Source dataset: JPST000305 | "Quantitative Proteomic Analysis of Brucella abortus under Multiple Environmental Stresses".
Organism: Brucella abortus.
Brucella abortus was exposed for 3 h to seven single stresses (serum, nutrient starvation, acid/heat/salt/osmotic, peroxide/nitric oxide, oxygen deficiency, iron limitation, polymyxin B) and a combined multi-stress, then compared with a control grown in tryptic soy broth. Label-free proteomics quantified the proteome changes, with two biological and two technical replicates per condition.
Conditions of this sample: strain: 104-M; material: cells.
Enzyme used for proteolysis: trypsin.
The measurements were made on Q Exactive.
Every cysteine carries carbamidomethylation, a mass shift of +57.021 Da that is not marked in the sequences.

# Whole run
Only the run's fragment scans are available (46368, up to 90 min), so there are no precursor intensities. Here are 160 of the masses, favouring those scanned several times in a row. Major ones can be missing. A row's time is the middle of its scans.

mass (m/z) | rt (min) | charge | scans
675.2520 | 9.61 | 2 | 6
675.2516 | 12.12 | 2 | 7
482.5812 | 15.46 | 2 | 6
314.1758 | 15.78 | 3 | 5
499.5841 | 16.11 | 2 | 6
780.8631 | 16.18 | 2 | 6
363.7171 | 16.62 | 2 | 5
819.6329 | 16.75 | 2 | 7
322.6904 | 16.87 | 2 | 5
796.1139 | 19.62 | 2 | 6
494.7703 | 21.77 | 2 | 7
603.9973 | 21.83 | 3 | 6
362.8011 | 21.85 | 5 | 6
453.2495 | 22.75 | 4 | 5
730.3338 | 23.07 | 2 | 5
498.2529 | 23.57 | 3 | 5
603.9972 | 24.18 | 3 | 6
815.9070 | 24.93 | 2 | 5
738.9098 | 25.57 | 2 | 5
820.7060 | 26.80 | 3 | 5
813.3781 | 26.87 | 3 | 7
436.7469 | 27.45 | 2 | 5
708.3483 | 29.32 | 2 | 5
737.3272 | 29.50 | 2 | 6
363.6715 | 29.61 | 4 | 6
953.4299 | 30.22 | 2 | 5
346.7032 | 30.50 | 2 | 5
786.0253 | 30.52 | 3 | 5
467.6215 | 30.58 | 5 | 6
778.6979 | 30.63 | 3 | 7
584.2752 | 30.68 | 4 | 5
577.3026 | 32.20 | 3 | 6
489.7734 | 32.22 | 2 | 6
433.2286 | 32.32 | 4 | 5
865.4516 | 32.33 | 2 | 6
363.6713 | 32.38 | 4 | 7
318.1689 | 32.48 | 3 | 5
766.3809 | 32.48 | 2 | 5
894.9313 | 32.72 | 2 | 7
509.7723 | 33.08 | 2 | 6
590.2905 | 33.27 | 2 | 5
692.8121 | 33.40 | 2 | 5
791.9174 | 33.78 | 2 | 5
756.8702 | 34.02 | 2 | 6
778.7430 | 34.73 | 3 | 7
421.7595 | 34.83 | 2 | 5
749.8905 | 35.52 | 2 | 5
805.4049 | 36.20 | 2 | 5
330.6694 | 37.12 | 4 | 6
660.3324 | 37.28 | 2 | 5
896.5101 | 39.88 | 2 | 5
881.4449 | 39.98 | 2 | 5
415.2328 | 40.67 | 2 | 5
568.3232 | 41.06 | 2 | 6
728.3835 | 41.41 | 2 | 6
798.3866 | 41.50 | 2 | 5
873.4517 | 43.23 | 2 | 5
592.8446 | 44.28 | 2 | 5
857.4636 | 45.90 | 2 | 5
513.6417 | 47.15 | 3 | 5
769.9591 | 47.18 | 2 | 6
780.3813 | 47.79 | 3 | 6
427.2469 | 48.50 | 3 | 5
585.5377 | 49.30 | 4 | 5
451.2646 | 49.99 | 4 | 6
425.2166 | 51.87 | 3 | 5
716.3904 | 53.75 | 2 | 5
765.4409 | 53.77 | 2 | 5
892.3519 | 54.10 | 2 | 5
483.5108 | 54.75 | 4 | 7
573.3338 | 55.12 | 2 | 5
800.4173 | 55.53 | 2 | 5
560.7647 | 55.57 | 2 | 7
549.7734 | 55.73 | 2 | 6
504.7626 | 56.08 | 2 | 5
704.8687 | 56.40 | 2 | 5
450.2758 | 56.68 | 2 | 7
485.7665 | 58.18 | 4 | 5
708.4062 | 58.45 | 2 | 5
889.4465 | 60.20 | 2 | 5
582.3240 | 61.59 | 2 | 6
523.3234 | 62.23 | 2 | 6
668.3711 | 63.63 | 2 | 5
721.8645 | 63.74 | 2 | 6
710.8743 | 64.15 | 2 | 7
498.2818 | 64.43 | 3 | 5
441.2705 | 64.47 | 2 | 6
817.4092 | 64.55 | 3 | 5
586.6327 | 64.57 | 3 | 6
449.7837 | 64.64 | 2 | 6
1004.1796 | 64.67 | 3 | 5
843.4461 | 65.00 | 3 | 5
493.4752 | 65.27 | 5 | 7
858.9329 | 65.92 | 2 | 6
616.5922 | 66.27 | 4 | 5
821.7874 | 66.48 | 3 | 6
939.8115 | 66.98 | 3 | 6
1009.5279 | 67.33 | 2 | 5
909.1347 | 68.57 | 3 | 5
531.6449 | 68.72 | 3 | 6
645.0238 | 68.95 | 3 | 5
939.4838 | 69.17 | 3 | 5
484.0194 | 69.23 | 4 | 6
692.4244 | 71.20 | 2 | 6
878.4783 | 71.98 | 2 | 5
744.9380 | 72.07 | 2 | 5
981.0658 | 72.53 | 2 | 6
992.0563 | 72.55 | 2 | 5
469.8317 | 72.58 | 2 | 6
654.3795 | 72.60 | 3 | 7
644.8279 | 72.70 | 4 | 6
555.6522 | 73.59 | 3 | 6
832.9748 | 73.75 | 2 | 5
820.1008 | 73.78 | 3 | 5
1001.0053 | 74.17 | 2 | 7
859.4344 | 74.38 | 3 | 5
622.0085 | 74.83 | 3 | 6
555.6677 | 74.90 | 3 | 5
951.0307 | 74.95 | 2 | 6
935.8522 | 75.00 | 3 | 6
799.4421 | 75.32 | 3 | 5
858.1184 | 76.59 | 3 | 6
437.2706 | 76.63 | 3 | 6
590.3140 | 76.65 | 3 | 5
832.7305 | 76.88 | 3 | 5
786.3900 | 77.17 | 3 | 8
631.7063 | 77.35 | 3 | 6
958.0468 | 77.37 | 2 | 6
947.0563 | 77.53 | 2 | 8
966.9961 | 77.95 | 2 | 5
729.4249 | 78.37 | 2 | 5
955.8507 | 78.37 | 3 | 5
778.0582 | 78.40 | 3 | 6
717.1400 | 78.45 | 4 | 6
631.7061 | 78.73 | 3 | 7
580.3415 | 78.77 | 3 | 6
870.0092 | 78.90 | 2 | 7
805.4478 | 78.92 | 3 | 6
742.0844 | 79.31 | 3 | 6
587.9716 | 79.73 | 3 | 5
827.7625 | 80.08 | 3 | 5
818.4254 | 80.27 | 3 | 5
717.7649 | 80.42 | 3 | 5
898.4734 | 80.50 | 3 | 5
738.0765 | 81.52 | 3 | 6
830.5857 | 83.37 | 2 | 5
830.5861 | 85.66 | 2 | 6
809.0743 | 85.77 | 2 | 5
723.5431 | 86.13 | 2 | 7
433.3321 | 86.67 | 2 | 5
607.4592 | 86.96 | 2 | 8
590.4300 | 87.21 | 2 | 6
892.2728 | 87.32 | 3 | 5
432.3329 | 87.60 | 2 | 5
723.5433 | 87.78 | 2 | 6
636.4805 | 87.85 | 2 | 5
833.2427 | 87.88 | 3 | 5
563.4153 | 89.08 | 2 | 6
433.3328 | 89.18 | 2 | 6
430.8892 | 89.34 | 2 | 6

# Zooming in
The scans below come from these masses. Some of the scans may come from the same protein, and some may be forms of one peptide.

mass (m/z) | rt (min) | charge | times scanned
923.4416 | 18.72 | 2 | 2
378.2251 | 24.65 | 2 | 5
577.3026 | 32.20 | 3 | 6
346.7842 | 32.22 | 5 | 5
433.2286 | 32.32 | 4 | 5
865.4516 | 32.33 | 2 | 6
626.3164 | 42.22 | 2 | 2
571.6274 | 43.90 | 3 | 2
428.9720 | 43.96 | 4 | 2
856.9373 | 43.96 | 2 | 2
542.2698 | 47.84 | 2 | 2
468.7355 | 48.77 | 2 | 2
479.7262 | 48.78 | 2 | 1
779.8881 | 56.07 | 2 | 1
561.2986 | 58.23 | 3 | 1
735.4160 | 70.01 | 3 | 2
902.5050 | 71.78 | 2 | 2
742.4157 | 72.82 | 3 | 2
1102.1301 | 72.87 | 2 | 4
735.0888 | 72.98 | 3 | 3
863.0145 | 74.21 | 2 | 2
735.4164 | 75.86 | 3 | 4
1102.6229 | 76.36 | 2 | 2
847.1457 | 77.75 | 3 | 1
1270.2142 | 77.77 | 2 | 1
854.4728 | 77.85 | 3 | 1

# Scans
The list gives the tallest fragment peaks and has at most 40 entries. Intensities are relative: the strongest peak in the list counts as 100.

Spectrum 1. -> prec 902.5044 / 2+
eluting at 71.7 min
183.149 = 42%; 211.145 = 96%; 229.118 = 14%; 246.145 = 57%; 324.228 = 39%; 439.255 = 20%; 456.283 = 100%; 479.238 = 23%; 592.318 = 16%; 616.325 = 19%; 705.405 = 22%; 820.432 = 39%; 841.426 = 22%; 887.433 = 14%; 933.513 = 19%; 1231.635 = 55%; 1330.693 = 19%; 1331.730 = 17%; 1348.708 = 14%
Proposed peptides:
1. NNIHILDLSQTVPLLN (0.90)
Protein: Small ribosomal subunit protein uS2 (rpsB, Q57CX7)
Peak assignments:
  183.149 internal-PL-28
  211.145 internal-PL
  229.118 y2-17
  246.145 y2
  324.228 internal-PLL
  439.255 y4-17
  456.283 y4
  479.238 b4
  592.318 b5
  616.325 b11-18^2+
  705.405 b6
  820.432 b7
  933.513 b8
  1231.635 b11-18
  1330.693 b12-18
  1348.708 b12

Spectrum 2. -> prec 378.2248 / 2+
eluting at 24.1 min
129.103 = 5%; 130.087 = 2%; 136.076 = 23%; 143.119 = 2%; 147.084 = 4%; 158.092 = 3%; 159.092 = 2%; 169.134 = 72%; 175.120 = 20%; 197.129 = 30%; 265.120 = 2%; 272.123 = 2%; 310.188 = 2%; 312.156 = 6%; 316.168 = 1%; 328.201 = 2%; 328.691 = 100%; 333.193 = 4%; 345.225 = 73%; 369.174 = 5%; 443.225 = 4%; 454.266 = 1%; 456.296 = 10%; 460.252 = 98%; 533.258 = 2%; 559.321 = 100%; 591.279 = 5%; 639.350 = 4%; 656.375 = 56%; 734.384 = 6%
Proposed peptides:
1. VPVDGIR (0.99)
Protein: DNA gyrase subunit A (gyrA, Q57D40)
Peak assignments:
  158.092 y1-17
  169.134 a2
  175.120 y1
  197.129 b2
  272.123 internal-VDG
  312.156 internal-PVD
  328.201 y3-17
  328.691 y6^2+
  345.225 y3
  443.225 y4-17
  460.252 y4
  559.321 y5
  639.350 y6-17
  656.375 y6

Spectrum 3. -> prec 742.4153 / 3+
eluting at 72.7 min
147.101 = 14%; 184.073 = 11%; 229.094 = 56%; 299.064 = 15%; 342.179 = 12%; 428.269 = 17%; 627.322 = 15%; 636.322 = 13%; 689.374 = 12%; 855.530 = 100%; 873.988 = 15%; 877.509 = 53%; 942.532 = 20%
Proposed peptides:
1. NNIHILDLSQTVPLLNSALK and a sodium ion in place of a proton (+21.982 Da), position not fixed by the fragments (0.40)
Protein: Small ribosomal subunit protein uS2 (rpsB, Q57CX7), if the peptide is right
Peak assignments:
  229.094 b2
  342.179 b3
  428.269 y8^2+
  627.322 b11-18^2+
  636.322 b11^2+
  855.530 y8
  942.532 y17^2+

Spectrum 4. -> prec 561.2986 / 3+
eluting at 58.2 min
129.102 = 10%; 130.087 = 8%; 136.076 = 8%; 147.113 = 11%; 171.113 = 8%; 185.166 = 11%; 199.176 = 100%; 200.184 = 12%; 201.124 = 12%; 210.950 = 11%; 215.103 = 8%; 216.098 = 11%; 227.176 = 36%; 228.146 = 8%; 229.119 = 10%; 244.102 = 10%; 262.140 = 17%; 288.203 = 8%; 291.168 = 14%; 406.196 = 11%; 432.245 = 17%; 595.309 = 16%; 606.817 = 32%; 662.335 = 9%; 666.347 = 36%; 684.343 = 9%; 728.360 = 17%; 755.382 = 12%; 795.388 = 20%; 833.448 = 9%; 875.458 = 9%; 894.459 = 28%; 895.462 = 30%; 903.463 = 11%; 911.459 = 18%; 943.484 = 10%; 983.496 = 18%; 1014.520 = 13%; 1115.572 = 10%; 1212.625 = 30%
Proposed peptides: unknown
Seems to contain ions of: LLVEFIDGSK (2+, m/z 560.82): y1 147.113, b2 227.176, y3 291.168, y4 406.196, y6 666.347, y7 795.388, y8 894.459

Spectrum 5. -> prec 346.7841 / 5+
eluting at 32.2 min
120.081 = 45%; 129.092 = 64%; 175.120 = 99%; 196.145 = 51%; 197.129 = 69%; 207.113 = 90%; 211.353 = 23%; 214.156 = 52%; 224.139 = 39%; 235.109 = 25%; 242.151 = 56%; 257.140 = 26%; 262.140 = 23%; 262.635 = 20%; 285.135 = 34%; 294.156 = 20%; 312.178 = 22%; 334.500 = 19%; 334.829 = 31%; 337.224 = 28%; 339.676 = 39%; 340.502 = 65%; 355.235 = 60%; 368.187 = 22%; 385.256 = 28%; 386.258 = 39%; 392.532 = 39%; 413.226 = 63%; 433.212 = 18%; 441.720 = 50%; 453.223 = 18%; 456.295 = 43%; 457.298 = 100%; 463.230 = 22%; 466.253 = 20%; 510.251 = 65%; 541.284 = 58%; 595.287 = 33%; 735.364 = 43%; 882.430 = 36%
Proposed peptides:
1. QLLEAGVHFGHQTHR (0.99)
Protein: Small ribosomal subunit protein uS2 (rpsB, Q57CX7)
Peak assignments:
  120.081 imm. F
  175.120 y1
  207.113 y3^2+
  214.156 a2
  224.139 b2-18
  242.151 b2
  257.140 internal-HF-28
  262.140 y4-18^2+
  262.635 y4-17^2+
  285.135 internal-HF
  294.156 internal-GVH
  312.178 y2
  337.224 b3-18
  339.676 y5^2+
  340.502 y8^3+
  355.235 b3
  368.187 y6^2+
  392.532 y10^3+
  413.226 y3
  433.212 y7-17^2+
  441.720 y7^2+
  510.251 y8^2+
  541.284 y4
  735.364 y6
  882.430 y7

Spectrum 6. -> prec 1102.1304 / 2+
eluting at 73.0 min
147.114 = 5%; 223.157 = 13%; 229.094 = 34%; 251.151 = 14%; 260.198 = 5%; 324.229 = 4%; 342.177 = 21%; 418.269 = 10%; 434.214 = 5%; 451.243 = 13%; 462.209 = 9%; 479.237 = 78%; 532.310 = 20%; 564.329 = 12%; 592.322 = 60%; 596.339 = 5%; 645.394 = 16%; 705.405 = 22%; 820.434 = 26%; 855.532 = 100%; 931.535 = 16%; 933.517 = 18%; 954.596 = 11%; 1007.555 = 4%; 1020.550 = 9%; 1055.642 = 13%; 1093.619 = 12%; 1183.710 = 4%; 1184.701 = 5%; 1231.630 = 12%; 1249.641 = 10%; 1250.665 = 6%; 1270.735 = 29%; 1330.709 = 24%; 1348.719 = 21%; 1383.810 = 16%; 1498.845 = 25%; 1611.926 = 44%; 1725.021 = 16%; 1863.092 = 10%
Compared with scan 1, this peptide measures about 399.25 Da heavier. The peaks in common include scan 1's b4, b5, b6, b7, b8 and b12. Shifted by that mass: scan 1's y2 to 645.394 (y6 here), y4 to 855.532 (y8 here).
Proposed peptides:
1. NNIHILDLSQTVPLLNSALK (0.99)
Protein: Small ribosomal subunit protein uS2 (rpsB, Q57CX7)
Peak assignments:
  147.114 y1
  223.157 internal-IH-28
  229.094 b2
  251.151 internal-IH
  260.198 y2
  324.229 internal-PLL
  342.177 b3
  418.269 y4
  451.243 a4
  462.209 b4-17
  479.237 b4
  532.310 y5
  564.329 a5
  592.322 b5
  596.339 internal-PLLNSA
  645.394 y6
  705.405 b6
  820.434 b7
  855.532 y8
  931.535 y17^2+
  933.517 b8
  954.596 y9
  1020.550 b9
  1055.642 y10
  1093.619 parent-17^2+
  1183.710 y11
  1231.630 b11-18
  1249.641 b11
  1270.735 y12
  1330.709 b12-18
  1348.719 b12
  1383.810 y13
  1498.845 y14
  1611.926 y15
  1725.021 y16

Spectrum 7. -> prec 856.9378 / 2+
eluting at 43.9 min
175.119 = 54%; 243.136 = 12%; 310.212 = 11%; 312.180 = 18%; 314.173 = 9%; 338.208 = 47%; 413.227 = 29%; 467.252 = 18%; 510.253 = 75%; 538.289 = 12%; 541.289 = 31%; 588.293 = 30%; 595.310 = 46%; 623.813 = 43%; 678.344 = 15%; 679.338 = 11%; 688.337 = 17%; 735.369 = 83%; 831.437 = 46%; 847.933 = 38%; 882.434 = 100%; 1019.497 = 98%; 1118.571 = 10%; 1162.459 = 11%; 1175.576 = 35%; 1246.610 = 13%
Relative to scan 5, the neutral mass is about 17.02 Da lighter. The peaks in common include scan 5's y1, y2, y3, y4, y6, y7 and y8^2+. Shifted by that mass: scan 5's b3 to 338.208.
Proposed peptides:
1. (pyro)-QLLEAGVHFGHQTHR (0.99)
Protein: Small ribosomal subunit protein uS2 (rpsB, Q57CX7)
Peak assignments:
  175.119 y1
  243.136 internal-LE
  310.212 a3
  312.180 y2
  314.173 internal-LEA
  338.208 b3
  413.227 y3
  467.252 b4
  510.253 y8^2+
  538.289 b5
  541.289 y4
  588.293 y10^2+
  595.310 b6
  623.813 y11^2+
  678.344 y5
  679.338 y12-18^2+
  688.337 y12^2+
  735.369 y6
  831.437 b8
  847.933 parent-18^2+
  882.434 y7
  1019.497 y8
  1118.571 y9
  1175.576 y10
  1246.610 y11

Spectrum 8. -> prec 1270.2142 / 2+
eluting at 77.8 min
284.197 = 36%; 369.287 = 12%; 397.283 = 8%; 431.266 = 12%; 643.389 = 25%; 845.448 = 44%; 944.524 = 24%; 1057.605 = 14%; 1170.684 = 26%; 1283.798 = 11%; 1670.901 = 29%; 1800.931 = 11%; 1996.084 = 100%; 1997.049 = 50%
Proposed peptides:
1. LVALFPVEGSDQILLVSDGGQLIR (0.90)
Protein: DNA gyrase subunit A (gyrA, Q57D40)
Peak assignments:
  284.197 b3
  369.287 a4
  397.283 b4
  431.266 internal-VALF
  643.389 y6
  845.448 y8
  944.524 y9
  1057.605 y10
  1170.684 y11
  1670.901 y16
  1996.084 y19

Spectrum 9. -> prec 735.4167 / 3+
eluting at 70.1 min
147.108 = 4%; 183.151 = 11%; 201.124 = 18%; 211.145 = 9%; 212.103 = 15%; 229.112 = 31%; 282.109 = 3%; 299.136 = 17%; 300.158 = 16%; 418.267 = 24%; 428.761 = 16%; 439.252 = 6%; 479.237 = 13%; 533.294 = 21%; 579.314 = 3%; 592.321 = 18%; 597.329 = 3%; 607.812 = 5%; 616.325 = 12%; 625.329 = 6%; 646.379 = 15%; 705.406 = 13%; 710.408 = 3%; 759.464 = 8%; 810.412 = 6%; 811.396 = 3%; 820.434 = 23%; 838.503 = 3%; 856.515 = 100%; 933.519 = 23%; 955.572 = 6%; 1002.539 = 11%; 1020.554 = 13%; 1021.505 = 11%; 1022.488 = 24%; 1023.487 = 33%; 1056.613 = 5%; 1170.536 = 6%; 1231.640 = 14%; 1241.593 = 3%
Relative to scan 6, this peptide measures about 0.98 Da heavier. The peaks in common include scan 6's b4, b5, b6, b7, b8, b9 and y4. Shifted by that mass: scan 6's y5 to 533.294, y6 to 646.379, y8 to 856.515.
Proposed peptides:
1. NNIHILDLSQTVPLLN(deam)SALK (0.99)
Protein: Small ribosomal subunit protein uS2 (rpsB, Q57CX7)
Peak assignments:
  183.151 internal-PL-28
  201.124 y4-17^2+
  211.145 internal-PL
  418.267 y4
  428.761 y8^2+
  479.237 b4
  533.294 y5
  592.321 b5
  597.329 internal-PLLN(deam)SA
  616.325 b11-18^2+
  625.329 b11^2+
  646.379 y6
  705.406 b6
  759.464 y7
  820.434 b7
  838.503 y8-18
  856.515 y8
  933.519 b8
  1002.539 b9-18
  1020.554 b9
  1231.640 b11-18

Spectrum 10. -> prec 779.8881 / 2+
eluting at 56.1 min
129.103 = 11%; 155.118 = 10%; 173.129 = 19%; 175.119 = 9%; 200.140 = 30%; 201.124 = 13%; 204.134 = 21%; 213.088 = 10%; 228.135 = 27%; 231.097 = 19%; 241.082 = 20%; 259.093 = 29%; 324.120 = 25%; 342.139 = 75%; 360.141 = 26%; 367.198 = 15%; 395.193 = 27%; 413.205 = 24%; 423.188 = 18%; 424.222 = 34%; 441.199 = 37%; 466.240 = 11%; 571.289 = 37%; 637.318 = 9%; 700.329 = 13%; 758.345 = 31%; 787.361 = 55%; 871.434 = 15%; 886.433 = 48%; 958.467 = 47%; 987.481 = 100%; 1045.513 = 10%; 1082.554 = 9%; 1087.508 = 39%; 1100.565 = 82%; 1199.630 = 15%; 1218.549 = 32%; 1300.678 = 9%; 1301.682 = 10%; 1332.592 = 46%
Proposed peptides:
1. EETVLTVSEFGYGK (0.99)
Protein: DNA gyrase subunit A (gyrA, Q57D40)
Peak assignments:
  129.103 y1-18
  173.129 internal-TV-28
  201.124 internal-TV
  204.134 y2
  231.097 a2
  241.082 b2-18
  259.093 b2
  360.141 b3
  367.198 y3
  424.222 y4
  441.199 b4-18
  571.289 y5
  700.329 y6
  787.361 y7
  886.433 y8
  987.481 y9
  1082.554 y10-18
  1100.565 y10
  1199.630 y11
  1300.678 y12
  1301.682 y12 isotope
Likely interfering peptide: NLNMESIYEYGAR (2+, m/z 780.36): y1 175.119, b2 228.135, y4 466.240, y6 758.345, y7 871.434, y8 958.467, y9 1087.508, y10 1218.549, y11 1332.592

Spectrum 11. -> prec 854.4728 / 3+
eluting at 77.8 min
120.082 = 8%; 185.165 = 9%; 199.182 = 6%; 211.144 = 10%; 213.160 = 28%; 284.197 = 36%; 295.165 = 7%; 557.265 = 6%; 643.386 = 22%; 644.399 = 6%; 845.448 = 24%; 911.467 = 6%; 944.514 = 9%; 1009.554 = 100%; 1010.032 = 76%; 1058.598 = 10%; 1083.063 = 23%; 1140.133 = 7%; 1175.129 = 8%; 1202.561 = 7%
Proposed peptides:
1. LVALFPVEGSDQILLVSDGGQLIR with a sodium ion in place of a proton (+21.982 Da) (unlocalised) (0.40)
Protein: DNA gyrase subunit A (gyrA, Q57D40), if the peptide is right
Peak assignments:
  120.082 imm. F
  185.165 a2
  213.160 b2
  284.197 b3
  643.386 y6
  845.448 y8
  911.467 y17^2+
  944.514 y9
  1083.063 y20^2+
  1175.129 y22^2+

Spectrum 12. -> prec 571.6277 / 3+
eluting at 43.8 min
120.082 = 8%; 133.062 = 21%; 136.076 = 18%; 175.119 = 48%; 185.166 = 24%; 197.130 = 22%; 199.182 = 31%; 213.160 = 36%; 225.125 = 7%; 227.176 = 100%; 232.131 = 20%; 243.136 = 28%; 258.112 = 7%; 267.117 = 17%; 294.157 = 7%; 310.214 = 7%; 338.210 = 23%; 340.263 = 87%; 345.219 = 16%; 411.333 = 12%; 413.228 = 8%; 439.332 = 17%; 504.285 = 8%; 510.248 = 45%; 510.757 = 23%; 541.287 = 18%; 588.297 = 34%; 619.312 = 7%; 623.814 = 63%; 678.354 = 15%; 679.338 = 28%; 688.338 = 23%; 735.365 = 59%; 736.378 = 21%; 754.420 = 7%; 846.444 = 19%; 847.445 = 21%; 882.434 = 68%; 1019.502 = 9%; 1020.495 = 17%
The same neutral mass as scan 7, at another charge and at about the same time. Shared peaks include scan 7's y5, y6, y7, y8, y8^2+, y10^2+, y11^2+ and y12^2+.
Proposed peptides:
1. (pyro)-QLLEAGVHFGHQTHR (0.99)
Protein: Small ribosomal subunit protein uS2 (rpsB, Q57CX7)
Peak assignments:
  120.082 imm. F
  175.119 y1
  197.130 a2
  199.182 internal-LL-28
  225.125 b2
  227.176 internal-LL
  243.136 internal-LE
  258.112 internal-EAG
  294.157 internal-GVH
  310.214 a3
  338.210 b3
  413.228 y3
  510.248 y8^2+
  541.287 y4
  588.297 y10^2+
  623.814 y11^2+
  678.354 y5
  679.338 y12-18^2+
  688.338 y12^2+
  735.365 y6
  736.378 y13-17^2+
  882.434 y7
  1019.502 y8

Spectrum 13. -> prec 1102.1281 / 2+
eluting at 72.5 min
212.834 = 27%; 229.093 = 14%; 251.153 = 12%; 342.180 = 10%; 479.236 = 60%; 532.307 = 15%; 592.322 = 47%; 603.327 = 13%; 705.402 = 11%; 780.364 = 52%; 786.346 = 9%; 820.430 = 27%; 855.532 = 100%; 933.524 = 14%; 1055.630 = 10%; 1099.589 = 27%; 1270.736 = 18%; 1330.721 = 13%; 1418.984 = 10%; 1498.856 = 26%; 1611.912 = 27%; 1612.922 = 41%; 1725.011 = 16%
Same precursor as scan 6 and at about the same time. Recurring here: scan 6's b8, y5, y8, y10, y12, y14, y15 and y16.
Proposed peptides:
1. NNIHILDLSQTVPLLNSALK (0.99)
Protein: Small ribosomal subunit protein uS2 (rpsB, Q57CX7)
Peak assignments:
  229.093 b2
  251.153 internal-IH
  342.180 b3
  479.236 b4
  532.307 y5
  592.322 b5
  705.402 b6
  820.430 b7
  855.532 y8
  933.524 b8
  1055.630 y10
  1270.736 y12
  1330.721 b12-18
  1498.856 y14
  1611.912 y15
  1612.922 y15 isotope
  1725.011 y16

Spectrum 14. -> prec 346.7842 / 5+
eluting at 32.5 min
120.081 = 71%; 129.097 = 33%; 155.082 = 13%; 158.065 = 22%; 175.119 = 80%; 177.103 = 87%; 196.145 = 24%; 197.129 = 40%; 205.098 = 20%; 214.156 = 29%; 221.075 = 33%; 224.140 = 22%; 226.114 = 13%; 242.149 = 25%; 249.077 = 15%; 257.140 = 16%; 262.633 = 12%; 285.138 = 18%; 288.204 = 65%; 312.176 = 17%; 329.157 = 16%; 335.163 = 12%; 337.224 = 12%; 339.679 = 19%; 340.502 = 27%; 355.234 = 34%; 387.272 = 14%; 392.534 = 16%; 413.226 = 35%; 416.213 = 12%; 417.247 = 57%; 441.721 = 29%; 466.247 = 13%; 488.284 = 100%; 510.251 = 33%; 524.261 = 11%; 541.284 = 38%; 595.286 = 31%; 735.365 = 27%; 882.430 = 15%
The same precursor as scan 5 and at about the same time. The peaks in common include scan 5's y4, y5^2+, y6, y7, y7^2+, y8^2+, y8^3+ and y10^3+.
Proposed peptides:
1. QLLEAGVHFGHQTHR (0.99)
Protein: Small ribosomal subunit protein uS2 (rpsB, Q57CX7)
Peak assignments:
  120.081 imm. F
  175.119 y1
  177.103 internal-FG-28
  205.098 internal-FG
  214.156 a2
  224.140 b2-18
  242.149 b2
  257.140 internal-HF-28
  262.633 y4-17^2+
  285.138 internal-HF
  312.176 y2
  337.224 b3-18
  339.679 y5^2+
  340.502 y8^3+
  355.234 b3
  392.534 y10^3+
  413.226 y3
  416.213 y11^3+
  441.721 y7^2+
  510.251 y8^2+
  524.261 y4-17
  541.284 y4
  735.365 y6
  882.430 y7

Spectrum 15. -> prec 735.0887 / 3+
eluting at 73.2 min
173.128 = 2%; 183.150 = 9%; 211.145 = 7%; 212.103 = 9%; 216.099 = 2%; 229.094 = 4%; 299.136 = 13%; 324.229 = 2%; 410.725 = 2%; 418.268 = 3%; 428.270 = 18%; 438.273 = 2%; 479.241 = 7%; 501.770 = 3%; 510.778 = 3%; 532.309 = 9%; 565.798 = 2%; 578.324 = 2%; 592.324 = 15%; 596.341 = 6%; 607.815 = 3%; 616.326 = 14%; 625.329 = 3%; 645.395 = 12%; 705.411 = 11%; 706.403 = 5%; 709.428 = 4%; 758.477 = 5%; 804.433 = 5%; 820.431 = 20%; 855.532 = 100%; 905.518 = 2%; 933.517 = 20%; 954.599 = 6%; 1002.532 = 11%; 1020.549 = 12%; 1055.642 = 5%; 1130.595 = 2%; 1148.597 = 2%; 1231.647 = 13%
The same neutral mass as scan 6, in a different charge state and at about the same time. The peaks in common include scan 6's b8, b9, y4, y5, y6, y8, y9 and y10.
Proposed peptides:
1. NNIHILDLSQTVPLLNSALK (0.99)
Protein: Small ribosomal subunit protein uS2 (rpsB, Q57CX7)
Peak assignments:
  183.150 internal-PL-28
  211.145 internal-PL
  216.099 internal-SQ
  229.094 b2
  324.229 internal-PLL
  410.725 b7^2+
  418.268 y4
  428.270 y8^2+
  438.273 internal-PLLN
  479.241 b4
  501.770 b9-18^2+
  510.778 b9^2+
  532.309 y5
  565.798 b10-18^2+
  592.324 b5
  596.341 internal-PLLNSA
  616.326 b11-18^2+
  625.329 b11^2+
  645.395 y6
  705.411 b6
  758.477 y7
  820.431 b7
  855.532 y8
  905.518 a8
  933.517 b8
  954.599 y9
  1002.532 b9-18
  1020.549 b9
  1055.642 y10
  1130.595 b10-18
  1148.597 b10
  1231.647 b11-18

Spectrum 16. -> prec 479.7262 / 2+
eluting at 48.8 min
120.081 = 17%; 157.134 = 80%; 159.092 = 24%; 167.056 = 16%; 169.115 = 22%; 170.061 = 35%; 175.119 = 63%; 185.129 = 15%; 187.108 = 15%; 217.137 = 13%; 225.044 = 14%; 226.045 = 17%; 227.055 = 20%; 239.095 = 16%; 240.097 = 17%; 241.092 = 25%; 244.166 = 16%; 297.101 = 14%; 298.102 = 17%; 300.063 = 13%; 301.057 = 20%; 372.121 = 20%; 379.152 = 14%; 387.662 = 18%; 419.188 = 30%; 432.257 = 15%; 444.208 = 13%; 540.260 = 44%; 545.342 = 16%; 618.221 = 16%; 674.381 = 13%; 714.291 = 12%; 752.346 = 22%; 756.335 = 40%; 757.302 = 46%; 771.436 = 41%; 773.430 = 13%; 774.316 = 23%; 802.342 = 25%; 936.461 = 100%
Proposed peptides:
1. ALPDFSMR, carrying a sodium ion in place of a proton (+21.982 Da) at an undetermined site (0.90)
Protein: Small ribosomal subunit protein uS2 (rpsB, Q57CX7)
Peak assignments:
  120.081 imm. F
  157.134 a2
  175.119 y1
  185.129 b2
  379.152 y6-17^2+
  387.662 y6^2+
  419.188 b4
  444.208 y7^2+
  540.260 y4
  757.302 y6-17
  774.316 y6

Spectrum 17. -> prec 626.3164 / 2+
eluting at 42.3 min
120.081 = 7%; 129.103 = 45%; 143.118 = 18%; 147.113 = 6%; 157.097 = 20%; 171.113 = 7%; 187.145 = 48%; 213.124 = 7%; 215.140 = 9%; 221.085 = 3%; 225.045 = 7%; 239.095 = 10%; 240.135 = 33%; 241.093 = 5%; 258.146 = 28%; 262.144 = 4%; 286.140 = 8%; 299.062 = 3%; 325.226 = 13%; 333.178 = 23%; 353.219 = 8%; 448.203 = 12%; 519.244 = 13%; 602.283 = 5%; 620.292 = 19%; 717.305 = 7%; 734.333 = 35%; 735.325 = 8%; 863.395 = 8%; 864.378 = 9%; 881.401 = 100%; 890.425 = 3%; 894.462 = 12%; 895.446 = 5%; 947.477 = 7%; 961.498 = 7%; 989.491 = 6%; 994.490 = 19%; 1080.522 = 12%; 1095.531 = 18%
Proposed peptides:
1. GVTIFNTADGEK (0.99)
Protein: DNA gyrase subunit A (gyrA, Q57D40)
Peak assignments:
  120.081 imm. F
  129.103 a2
  147.113 y1
  157.097 b2
  187.145 internal-TI-28
  215.140 internal-TI
  240.135 b3-18
  258.146 b3
  333.178 y3
  353.219 b4-18
  448.203 y4
  519.244 y5
  602.283 y6-18
  620.292 y6
  717.305 y7-17
  734.333 y7
  863.395 y8-18
  864.378 y8-17
  881.401 y8
  994.490 y9
  1095.531 y10

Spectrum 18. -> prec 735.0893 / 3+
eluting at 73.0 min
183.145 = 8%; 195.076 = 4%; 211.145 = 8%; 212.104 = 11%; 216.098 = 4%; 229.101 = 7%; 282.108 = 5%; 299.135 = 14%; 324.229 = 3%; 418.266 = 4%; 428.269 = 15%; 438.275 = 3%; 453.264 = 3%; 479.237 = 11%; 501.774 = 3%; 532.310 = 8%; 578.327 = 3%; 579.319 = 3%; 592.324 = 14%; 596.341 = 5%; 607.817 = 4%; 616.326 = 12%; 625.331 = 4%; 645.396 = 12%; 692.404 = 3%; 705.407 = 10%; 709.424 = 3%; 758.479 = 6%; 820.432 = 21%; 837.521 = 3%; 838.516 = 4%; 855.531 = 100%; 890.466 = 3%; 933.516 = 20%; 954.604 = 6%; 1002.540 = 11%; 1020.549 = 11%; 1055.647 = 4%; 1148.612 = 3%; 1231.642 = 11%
Same neutral mass as scan 6, at another charge and at about the same time. Shared peaks include scan 6's b8, b9, y4, y5, y6, y8, y9 and y10.
Proposed peptides:
1. NNIHILDLSQTVPLLNSALK (0.99)
Protein: Small ribosomal subunit protein uS2 (rpsB, Q57CX7)
Peak assignments:
  211.145 internal-PL
  216.098 internal-SQ
  324.229 internal-PLL
  418.266 y4
  428.269 y8^2+
  438.275 internal-PLLN
  479.237 b4
  501.774 b9-18^2+
  532.310 y5
  592.324 b5
  596.341 internal-PLLNSA
  616.326 b11-18^2+
  625.331 b11^2+
  645.396 y6
  705.407 b6
  758.479 y7
  820.432 b7
  837.521 y8-18
  855.531 y8
  933.516 b8
  954.604 y9
  1002.540 b9-18
  1020.549 b9
  1055.647 y10
  1148.612 b10
  1231.642 b11-18

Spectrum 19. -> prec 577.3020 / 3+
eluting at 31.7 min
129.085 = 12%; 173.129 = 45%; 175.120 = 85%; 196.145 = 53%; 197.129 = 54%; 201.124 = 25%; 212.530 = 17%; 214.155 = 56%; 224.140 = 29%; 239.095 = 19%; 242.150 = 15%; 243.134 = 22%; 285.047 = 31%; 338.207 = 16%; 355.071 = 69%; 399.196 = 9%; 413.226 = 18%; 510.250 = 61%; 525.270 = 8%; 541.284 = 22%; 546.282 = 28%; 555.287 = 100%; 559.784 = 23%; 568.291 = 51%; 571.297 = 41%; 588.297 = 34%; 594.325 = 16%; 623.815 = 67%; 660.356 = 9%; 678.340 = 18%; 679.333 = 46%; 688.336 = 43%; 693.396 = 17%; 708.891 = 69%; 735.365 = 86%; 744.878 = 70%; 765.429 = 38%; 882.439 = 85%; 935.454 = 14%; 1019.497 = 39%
The same neutral mass as scan 5, in a different charge state and at about the same time. Shared peaks include that scan's b2, y1, y3, y4, y6, y7 and y8^2+.
Proposed peptides:
1. QLLEAGVHFGHQTHR (0.99)
Protein: Small ribosomal subunit protein uS2 (rpsB, Q57CX7)
Peak assignments:
  175.120 y1
  214.155 a2
  224.140 b2-18
  242.150 b2
  243.134 internal-LE
  338.207 b3-17
  413.226 y3
  510.250 y8^2+
  541.284 y4
  559.784 y9^2+
  571.297 parent-18^3+
  588.297 y10^2+
  594.325 b6-18
  623.815 y11^2+
  678.340 y5
  679.333 y12-18^2+
  688.336 y12^2+
  693.396 b7-18
  735.365 y6
  744.878 y13^2+
  882.439 y7
  1019.497 y8

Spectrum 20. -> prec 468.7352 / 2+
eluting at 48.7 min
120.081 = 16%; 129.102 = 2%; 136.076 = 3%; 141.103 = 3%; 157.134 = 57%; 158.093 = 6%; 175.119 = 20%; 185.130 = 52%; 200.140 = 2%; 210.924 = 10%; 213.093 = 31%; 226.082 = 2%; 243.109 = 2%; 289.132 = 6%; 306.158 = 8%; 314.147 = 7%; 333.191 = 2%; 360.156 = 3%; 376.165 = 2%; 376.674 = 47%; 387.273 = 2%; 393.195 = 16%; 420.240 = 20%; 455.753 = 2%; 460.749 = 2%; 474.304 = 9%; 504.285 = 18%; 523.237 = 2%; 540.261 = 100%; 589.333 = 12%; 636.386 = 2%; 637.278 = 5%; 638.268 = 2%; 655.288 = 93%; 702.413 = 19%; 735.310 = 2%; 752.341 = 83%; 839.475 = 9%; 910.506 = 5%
Against scan 16, this peptide measures about 21.98 Da lighter. Recurring here: scan 16's b2, y1 and y4. Moved by the same mass, divided by the ion's charge: that scan's y6 to 752.341, y6^2+ to 376.674.
Proposed peptides:
1. ALPDFSMR (0.99)
Protein: Small ribosomal subunit protein uS2 (rpsB, Q57CX7)
Peak assignments:
  120.081 imm. F
  157.134 a2
  158.093 y1-17
  175.119 y1
  185.130 b2
  289.132 y2-17
  306.158 y2
  360.156 internal-PDF
  376.165 y3-17
  376.674 y6^2+
  393.195 y3
  523.237 y4-17
  540.261 y4
  637.278 y5-18
  638.268 y5-17
  655.288 y5
  735.310 y6-17
  752.341 y6
Likely interfering peptide: LVADPAHIDSVLR (3+, m/z 469.27): y3 387.273, y4 474.304, y5 589.333, y6 702.413, y7 839.475, y8 910.506

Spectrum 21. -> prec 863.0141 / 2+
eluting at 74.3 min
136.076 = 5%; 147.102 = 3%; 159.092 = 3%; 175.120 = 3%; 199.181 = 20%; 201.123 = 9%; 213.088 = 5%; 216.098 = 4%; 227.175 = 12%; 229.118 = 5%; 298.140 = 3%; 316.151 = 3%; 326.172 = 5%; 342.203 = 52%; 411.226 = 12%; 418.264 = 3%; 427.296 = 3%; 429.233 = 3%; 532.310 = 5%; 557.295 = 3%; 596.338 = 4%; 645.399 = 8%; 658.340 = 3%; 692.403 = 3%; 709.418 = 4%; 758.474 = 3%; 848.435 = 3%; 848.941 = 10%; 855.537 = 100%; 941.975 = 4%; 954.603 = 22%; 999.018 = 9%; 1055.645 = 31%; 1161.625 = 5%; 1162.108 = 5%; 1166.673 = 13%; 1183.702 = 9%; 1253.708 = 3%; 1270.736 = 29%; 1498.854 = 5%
Relative to scan 13, the neutral mass is about 478.23 Da lighter. Recurring here: that scan's y5, y8, y10, y12 and y14. Shifted by that mass: that scan's b6 to 227.175 (b2 here), b7 to 342.203 (b3 here).
Proposed peptides:
1. ILDLSQTVPLLNSALK (0.99)
Protein: Small ribosomal subunit protein uS2 (rpsB, Q57CX7)
Peak assignments:
  199.181 a2
  201.123 internal-LS
  216.098 internal-SQ
  227.175 b2
  229.118 internal-LD
  298.140 internal-DLS-18
  316.151 internal-DLS
  342.203 b3
  418.264 y4
  429.233 internal-LDLS
  532.310 y5
  596.338 internal-PLLNSA
  645.399 y6
  692.403 y13^2+
  758.474 y7
  855.537 y8
  954.603 y9
  1055.645 y10
  1166.673 y11-17
  1183.702 y11
  1253.708 y12-17
  1270.736 y12
  1498.854 y14

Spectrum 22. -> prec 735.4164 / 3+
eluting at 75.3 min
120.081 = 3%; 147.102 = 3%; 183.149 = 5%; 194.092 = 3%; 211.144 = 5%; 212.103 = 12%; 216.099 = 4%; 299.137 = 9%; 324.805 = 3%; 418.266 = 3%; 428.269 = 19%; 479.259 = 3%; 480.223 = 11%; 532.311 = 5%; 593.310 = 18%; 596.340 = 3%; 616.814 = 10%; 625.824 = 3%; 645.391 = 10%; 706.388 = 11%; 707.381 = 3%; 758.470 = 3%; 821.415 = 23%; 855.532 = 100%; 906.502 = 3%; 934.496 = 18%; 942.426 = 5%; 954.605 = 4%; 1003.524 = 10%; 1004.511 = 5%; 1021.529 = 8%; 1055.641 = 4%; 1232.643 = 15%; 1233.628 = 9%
Compared with scan 6, the neutral mass is about 0.98 Da heavier. Shared peaks include that scan's y4, y5, y6, y8, y9 and y10. Moved by the same mass: scan 6's b4 to 480.223, b5 to 593.310, b6 to 706.388, b7 to 821.415, b8 to 934.496.
Proposed peptides:
1. N(deam)NIHILDLSQTVPLLNSALK (0.60)
2. NN(deam)IHILDLSQTVPLLNSALK (0.35)
Protein: Small ribosomal subunit protein uS2 (rpsB, Q57CX7)
Peak assignments for the first candidate:
  183.149 internal-PL-28
  211.144 internal-PL
  216.099 internal-SQ
  418.266 y4
  428.269 y8^2+
  479.259 internal-HILD
  480.223 b4
  532.311 y5
  593.310 b5
  596.340 internal-PLLNSA
  616.814 b11-18^2+
  625.824 b11^2+
  645.391 y6
  706.388 b6
  758.470 y7
  821.415 b7
  855.532 y8
  906.502 a8
  934.496 b8
  954.605 y9
  1003.524 b9-18
  1004.511 b9-17
  1021.529 b9
  1055.641 y10
  1232.643 b11-18
  1233.628 b11-17

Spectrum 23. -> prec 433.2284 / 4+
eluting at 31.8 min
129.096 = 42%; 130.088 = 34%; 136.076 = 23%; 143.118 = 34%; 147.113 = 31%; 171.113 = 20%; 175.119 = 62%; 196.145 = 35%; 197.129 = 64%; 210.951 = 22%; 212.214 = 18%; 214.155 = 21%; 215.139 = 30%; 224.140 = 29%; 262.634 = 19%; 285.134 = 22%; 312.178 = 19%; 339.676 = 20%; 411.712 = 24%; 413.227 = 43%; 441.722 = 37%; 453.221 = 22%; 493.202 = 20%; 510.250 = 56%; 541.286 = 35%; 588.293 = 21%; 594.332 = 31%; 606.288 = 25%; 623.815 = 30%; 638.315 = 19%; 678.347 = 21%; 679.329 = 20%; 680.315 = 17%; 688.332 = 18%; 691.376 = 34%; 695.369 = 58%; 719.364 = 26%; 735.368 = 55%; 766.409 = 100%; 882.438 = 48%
Same neutral mass as scan 14, at another charge. Shared peaks include that scan's y2, y3, y4, y5^2+, y6, y7, y7^2+ and y8^2+.
Proposed peptides:
1. QLLEAGVHFGHQTHR (0.99)
Protein: Small ribosomal subunit protein uS2 (rpsB, Q57CX7)
Peak assignments:
  175.119 y1
  214.155 a2
  224.140 b2-18
  262.634 y4-17^2+
  285.134 internal-HF
  312.178 y2
  339.676 y5^2+
  413.227 y3
  441.722 y7^2+
  510.250 y8^2+
  541.286 y4
  588.293 y10^2+
  594.332 b6-18
  623.815 y11^2+
  678.347 y5
  679.329 y12-18^2+
  688.332 y12^2+
  735.368 y6
  882.438 y7

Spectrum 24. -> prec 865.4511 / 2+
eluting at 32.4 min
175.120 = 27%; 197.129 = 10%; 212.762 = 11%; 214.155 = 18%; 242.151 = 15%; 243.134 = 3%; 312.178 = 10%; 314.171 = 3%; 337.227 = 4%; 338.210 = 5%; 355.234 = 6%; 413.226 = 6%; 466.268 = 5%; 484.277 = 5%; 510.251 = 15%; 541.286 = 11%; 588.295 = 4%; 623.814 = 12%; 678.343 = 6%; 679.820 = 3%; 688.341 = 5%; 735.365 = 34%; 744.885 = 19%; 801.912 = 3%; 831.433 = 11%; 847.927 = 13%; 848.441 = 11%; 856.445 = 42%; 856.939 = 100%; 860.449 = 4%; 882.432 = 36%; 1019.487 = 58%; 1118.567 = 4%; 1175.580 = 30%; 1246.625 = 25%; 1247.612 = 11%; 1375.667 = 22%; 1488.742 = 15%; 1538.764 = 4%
The same neutral mass as scan 14, at another charge and at about the same time. Shared peaks include scan 14's b3, y1, y2, y3, y4, y6, y7 and y8^2+.
Proposed peptides:
1. QLLEAGVHFGHQTHR (0.99)
Protein: Small ribosomal subunit protein uS2 (rpsB, Q57CX7)
Peak assignments:
  175.120 y1
  214.155 a2
  242.151 b2
  243.134 internal-LE
  312.178 y2
  314.171 internal-LEA
  337.227 b3-18
  338.210 b3-17
  355.234 b3
  413.226 y3
  466.268 b4-18
  484.277 b4
  510.251 y8^2+
  541.286 y4
  588.295 y10^2+
  623.814 y11^2+
  678.343 y5
  679.820 y12-17^2+
  688.341 y12^2+
  735.365 y6
  744.885 y13^2+
  831.433 b8-17
  856.445 parent-18^2+
  856.939 parent-17^2+
  882.432 y7
  1019.487 y8
  1118.567 y9
  1175.580 y10
  1246.625 y11
  1375.667 y12
  1488.742 y13
  1538.764 b14-17

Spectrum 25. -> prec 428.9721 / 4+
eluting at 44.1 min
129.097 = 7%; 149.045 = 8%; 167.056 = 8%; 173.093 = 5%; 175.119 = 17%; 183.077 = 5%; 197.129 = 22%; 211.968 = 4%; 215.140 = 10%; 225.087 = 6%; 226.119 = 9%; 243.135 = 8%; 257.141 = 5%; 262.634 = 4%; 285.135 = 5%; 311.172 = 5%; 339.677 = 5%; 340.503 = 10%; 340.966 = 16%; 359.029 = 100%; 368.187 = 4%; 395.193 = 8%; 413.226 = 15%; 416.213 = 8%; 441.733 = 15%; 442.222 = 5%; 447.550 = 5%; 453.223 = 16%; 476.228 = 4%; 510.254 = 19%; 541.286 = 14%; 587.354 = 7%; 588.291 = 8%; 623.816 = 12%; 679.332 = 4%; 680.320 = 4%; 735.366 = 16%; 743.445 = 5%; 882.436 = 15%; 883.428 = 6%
Same neutral mass as scan 7, at another charge and at about the same time. Recurring here: scan 7's y1, y3, y4, y6, y7, y8^2+, y10^2+ and y11^2+.
Proposed peptides:
1. (pyro)-QLLEAGVHFGHQTHR (0.99)
Protein: Small ribosomal subunit protein uS2 (rpsB, Q57CX7)
Peak assignments:
  175.119 y1
  197.129 a2
  262.634 y4-17^2+
  339.677 y5^2+
  340.503 y8^3+
  368.187 y6^2+
  413.226 y3
  416.213 y11^3+
  510.254 y8^2+
  541.286 y4
  588.291 y10^2+
  623.816 y11^2+
  679.332 y12-18^2+
  735.366 y6
  882.436 y7

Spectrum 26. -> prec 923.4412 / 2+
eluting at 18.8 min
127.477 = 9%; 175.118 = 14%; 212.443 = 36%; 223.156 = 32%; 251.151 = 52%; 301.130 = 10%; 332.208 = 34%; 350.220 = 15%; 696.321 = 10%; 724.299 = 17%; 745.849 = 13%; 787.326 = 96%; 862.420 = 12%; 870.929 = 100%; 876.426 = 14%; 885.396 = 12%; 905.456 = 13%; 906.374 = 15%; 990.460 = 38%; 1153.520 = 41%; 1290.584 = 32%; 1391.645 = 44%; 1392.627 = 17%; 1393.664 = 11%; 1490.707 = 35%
Proposed peptides: no peptide assigned

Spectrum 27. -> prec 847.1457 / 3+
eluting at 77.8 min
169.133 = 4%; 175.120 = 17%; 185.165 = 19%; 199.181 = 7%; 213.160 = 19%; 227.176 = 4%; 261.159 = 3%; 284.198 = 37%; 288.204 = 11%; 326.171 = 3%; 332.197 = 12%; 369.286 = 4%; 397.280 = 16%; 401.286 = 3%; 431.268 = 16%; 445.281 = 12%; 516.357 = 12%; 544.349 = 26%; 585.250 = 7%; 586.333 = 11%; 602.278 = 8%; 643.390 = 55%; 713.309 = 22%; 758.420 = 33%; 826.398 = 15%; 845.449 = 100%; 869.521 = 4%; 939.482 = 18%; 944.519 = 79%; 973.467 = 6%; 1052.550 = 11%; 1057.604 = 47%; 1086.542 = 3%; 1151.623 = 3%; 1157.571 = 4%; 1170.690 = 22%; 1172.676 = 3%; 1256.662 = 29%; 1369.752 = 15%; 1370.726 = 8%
The same neutral mass as scan 8, at another charge and at about the same time. The peaks in common include scan 8's b3, b4, y6, y8, y9, y10 and y11.
Proposed peptides:
1. LVALFPVEGSDQILLVSDGGQLIR (0.99)
Protein: DNA gyrase subunit A (gyrA, Q57D40)
Peak assignments:
  175.120 y1
  185.165 a2
  199.181 internal-IL-28
  213.160 b2
  227.176 internal-IL
  261.159 internal-LF
  284.198 b3
  288.204 y2
  326.171 internal-PVE
  332.197 internal-ALF
  369.286 a4
  397.280 b4
  401.286 y3
  431.268 internal-VALF
  516.357 a5
  544.349 b5
  585.250 internal-PVEGSD
  643.390 y6
  758.420 y7
  845.449 y8
  869.521 b8
  944.519 y9
  1057.604 y10
  1170.690 y11
  1256.662 b12
  1369.752 b13

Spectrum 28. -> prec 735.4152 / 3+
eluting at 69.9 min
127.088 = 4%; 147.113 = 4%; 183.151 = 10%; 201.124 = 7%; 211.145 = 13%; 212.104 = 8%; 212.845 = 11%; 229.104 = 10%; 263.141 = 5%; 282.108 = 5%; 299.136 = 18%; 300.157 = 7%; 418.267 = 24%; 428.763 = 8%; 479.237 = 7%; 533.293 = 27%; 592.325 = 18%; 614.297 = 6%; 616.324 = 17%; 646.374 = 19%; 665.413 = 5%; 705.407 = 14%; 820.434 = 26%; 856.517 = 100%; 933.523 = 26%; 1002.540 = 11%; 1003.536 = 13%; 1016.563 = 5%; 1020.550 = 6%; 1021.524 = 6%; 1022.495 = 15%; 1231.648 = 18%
The same precursor as scan 9 and at about the same time. Recurring here: scan 9's b7, b8, b9, y4, y5, y6, y8 and y8^2+.
Proposed peptides:
1. NNIHILDLSQTVPLLN(deam)SALK (0.99)
Protein: Small ribosomal subunit protein uS2 (rpsB, Q57CX7)
Peak assignments:
  147.113 y1
  183.151 internal-PL-28
  201.124 y4-17^2+
  211.145 internal-PL
  418.267 y4
  428.763 y8^2+
  479.237 b4
  533.293 y5
  592.325 b5
  616.324 b11-18^2+
  646.374 y6
  705.407 b6
  820.434 b7
  856.517 y8
  933.523 b8
  1002.540 b9-18
  1003.536 b9-18 isotope
  1020.550 b9
  1231.648 b11-18

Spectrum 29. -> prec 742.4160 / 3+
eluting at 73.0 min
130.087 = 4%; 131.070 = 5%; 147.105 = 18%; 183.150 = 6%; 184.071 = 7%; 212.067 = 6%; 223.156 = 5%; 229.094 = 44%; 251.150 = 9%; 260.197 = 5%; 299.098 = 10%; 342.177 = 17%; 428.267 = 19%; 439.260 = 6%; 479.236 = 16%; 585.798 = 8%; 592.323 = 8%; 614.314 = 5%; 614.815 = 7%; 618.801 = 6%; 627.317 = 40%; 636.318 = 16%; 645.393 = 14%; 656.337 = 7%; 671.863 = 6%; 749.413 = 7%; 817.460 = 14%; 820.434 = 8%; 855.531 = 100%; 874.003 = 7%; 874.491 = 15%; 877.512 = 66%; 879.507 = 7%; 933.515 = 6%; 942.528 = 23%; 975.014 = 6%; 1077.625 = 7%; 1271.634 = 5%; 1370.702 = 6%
Proposed peptides: no reliable match

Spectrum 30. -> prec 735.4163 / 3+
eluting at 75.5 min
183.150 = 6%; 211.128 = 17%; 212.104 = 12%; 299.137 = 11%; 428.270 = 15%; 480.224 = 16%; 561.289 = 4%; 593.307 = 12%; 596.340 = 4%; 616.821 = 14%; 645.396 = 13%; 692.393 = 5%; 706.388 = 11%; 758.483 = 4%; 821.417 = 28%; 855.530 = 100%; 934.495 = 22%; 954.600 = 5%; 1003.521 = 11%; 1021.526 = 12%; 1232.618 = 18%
Compared with scan 6, the neutral mass is about 0.98 Da heavier. The peaks in common include scan 6's y6, y8 and y9. Moved by the same mass: scan 6's b4 to 480.224, b5 to 593.307, b6 to 706.388, b7 to 821.417, b8 to 934.495.
Proposed peptides:
1. N(deam)NIHILDLSQTVPLLNSALK (0.70)
2. NN(deam)IHILDLSQTVPLLNSALK (0.30)
Protein: Small ribosomal subunit protein uS2 (rpsB, Q57CX7)
Peak assignments for the first candidate:
  428.270 y8^2+
  480.224 b4
  593.307 b5
  596.340 internal-PLLNSA
  616.821 b11-18^2+
  645.396 y6
  706.388 b6
  758.483 y7
  821.417 b7
  855.530 y8
  934.495 b8
  954.600 y9
  1003.521 b9-18
  1021.526 b9
  1232.618 b11-18

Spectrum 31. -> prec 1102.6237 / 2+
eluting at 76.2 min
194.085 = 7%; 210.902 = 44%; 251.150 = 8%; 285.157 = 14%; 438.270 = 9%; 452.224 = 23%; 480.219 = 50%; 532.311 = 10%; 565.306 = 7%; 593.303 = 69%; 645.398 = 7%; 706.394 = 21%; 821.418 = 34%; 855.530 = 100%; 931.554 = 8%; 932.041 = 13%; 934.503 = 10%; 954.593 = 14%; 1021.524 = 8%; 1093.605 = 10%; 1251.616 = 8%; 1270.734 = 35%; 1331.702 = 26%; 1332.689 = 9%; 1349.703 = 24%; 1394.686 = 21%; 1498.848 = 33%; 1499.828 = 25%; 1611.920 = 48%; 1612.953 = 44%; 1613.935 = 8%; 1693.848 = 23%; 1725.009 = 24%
Compared with scan 6, this peptide measures about 0.99 Da heavier. Shared peaks include scan 6's y6, y8, y9, y12, y14, y15, y16 and y17^2+. Moved by the same mass: scan 6's b4 to 480.219, b5 to 593.303, b6 to 706.394, b7 to 821.418, b8 to 934.503.
Proposed peptides:
1. NN(deam)IHILDLSQTVPLLNSALK (0.55)
2. N(deam)NIHILDLSQTVPLLNSALK (0.40)
Protein: Small ribosomal subunit protein uS2 (rpsB, Q57CX7)
Peak assignments for the first candidate:
  251.150 internal-IH
  438.270 internal-PLLN
  452.224 a4
  480.219 b4
  532.311 y5
  565.306 a5
  593.303 b5
  645.398 y6
  706.394 b6
  821.418 b7
  855.530 y8
  931.554 y17^2+
  934.503 b8
  954.593 y9
  1021.524 b9
  1093.605 parent-18^2+
  1270.734 y12
  1331.702 b12-18
  1332.689 b12-17
  1349.703 b12
  1498.848 y14
  1611.920 y15
  1725.009 y16

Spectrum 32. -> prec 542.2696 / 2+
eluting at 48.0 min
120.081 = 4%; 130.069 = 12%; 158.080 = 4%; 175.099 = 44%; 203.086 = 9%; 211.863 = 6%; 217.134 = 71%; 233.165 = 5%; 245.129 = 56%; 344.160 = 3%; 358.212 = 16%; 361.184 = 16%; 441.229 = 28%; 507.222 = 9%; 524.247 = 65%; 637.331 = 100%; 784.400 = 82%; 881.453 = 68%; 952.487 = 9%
Proposed peptides:
1. MAPFIYGER (0.99)
Protein: Small ribosomal subunit protein uS2 (rpsB, Q57CX7)
Peak assignments:
  120.081 imm. F
  203.086 b2
  217.134 internal-PF-28
  245.129 internal-PF
  344.160 y3-17
  358.212 internal-PFI
  361.184 y3
  441.229 y7^2+
  507.222 y4-17
  524.247 y4
  637.331 y5
  784.400 y6
  881.453 y7
  952.487 y8

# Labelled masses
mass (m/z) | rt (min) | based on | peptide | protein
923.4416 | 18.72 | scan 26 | not assigned | -
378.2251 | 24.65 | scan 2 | VPVDGIR | gyrA
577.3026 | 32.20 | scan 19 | QLLEAGVHFGHQTHR | rpsB
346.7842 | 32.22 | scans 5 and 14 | QLLEAGVHFGHQTHR | rpsB
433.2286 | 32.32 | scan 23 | QLLEAGVHFGHQTHR | rpsB
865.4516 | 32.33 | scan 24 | QLLEAGVHFGHQTHR | rpsB
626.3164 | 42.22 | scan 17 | GVTIFNTADGEK | gyrA
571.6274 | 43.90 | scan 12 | (pyro)-QLLEAGVHFGHQTHR | rpsB
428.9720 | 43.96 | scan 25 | (pyro)-QLLEAGVHFGHQTHR | rpsB
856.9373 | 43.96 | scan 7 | (pyro)-QLLEAGVHFGHQTHR | rpsB
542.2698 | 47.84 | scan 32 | MAPFIYGER | rpsB
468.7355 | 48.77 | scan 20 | ALPDFSMR | rpsB
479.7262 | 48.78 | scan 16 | ALPDFSMR, carrying a sodium ion in place of a proton (+21.982 Da) at an undetermined site | rpsB
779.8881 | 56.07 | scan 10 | EETVLTVSEFGYGK | gyrA
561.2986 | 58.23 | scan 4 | not assigned | -
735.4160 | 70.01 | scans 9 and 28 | NNIHILDLSQTVPLLN(deam)SALK | rpsB
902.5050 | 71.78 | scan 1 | NNIHILDLSQTVPLLN | rpsB
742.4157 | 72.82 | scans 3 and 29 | NNIHILDLSQTVPLLNSALK and a sodium ion in place of a proton (+21.982 Da), position not fixed by the fragments (only a guess) | rpsB, if the peptide is right
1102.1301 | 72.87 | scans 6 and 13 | NNIHILDLSQTVPLLNSALK | rpsB
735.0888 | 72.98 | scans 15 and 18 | NNIHILDLSQTVPLLNSALK | rpsB
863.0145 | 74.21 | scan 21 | ILDLSQTVPLLNSALK | rpsB
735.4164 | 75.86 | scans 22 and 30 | N(deam)NIHILDLSQTVPLLNSALK (site uncertain) | rpsB
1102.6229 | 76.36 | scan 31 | NN(deam)IHILDLSQTVPLLNSALK (site uncertain) | rpsB
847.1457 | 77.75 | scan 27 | LVALFPVEGSDQILLVSDGGQLIR | gyrA
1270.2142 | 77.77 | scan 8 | LVALFPVEGSDQILLVSDGGQLIR | gyrA
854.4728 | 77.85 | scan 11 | LVALFPVEGSDQILLVSDGGQLIR with a sodium ion in place of a proton (+21.982 Da); the site is not settled (only a guess) | gyrA, if the peptide is right

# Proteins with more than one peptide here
- Scans 1, 5, 6, 7, 9, 12, 13, 14, 15, 16, 18, 19, 20, 21, 22, 23, 24, 25, 28, 30, 31 and 32: 6 peptides of Small ribosomal subunit protein uS2 (rpsB, Q57CX7). These scans cover residues 2-24 and 29-57 of its 256 residues. Scan 3 may belong here too.
- Scans 2, 8, 10, 17 and 27: 4 peptides of DNA gyrase subunit A (gyrA, Q57D40). These scans cover residues 795-808, 839-869 and 877-888 of its 922 residues. Scan 11 may belong here too.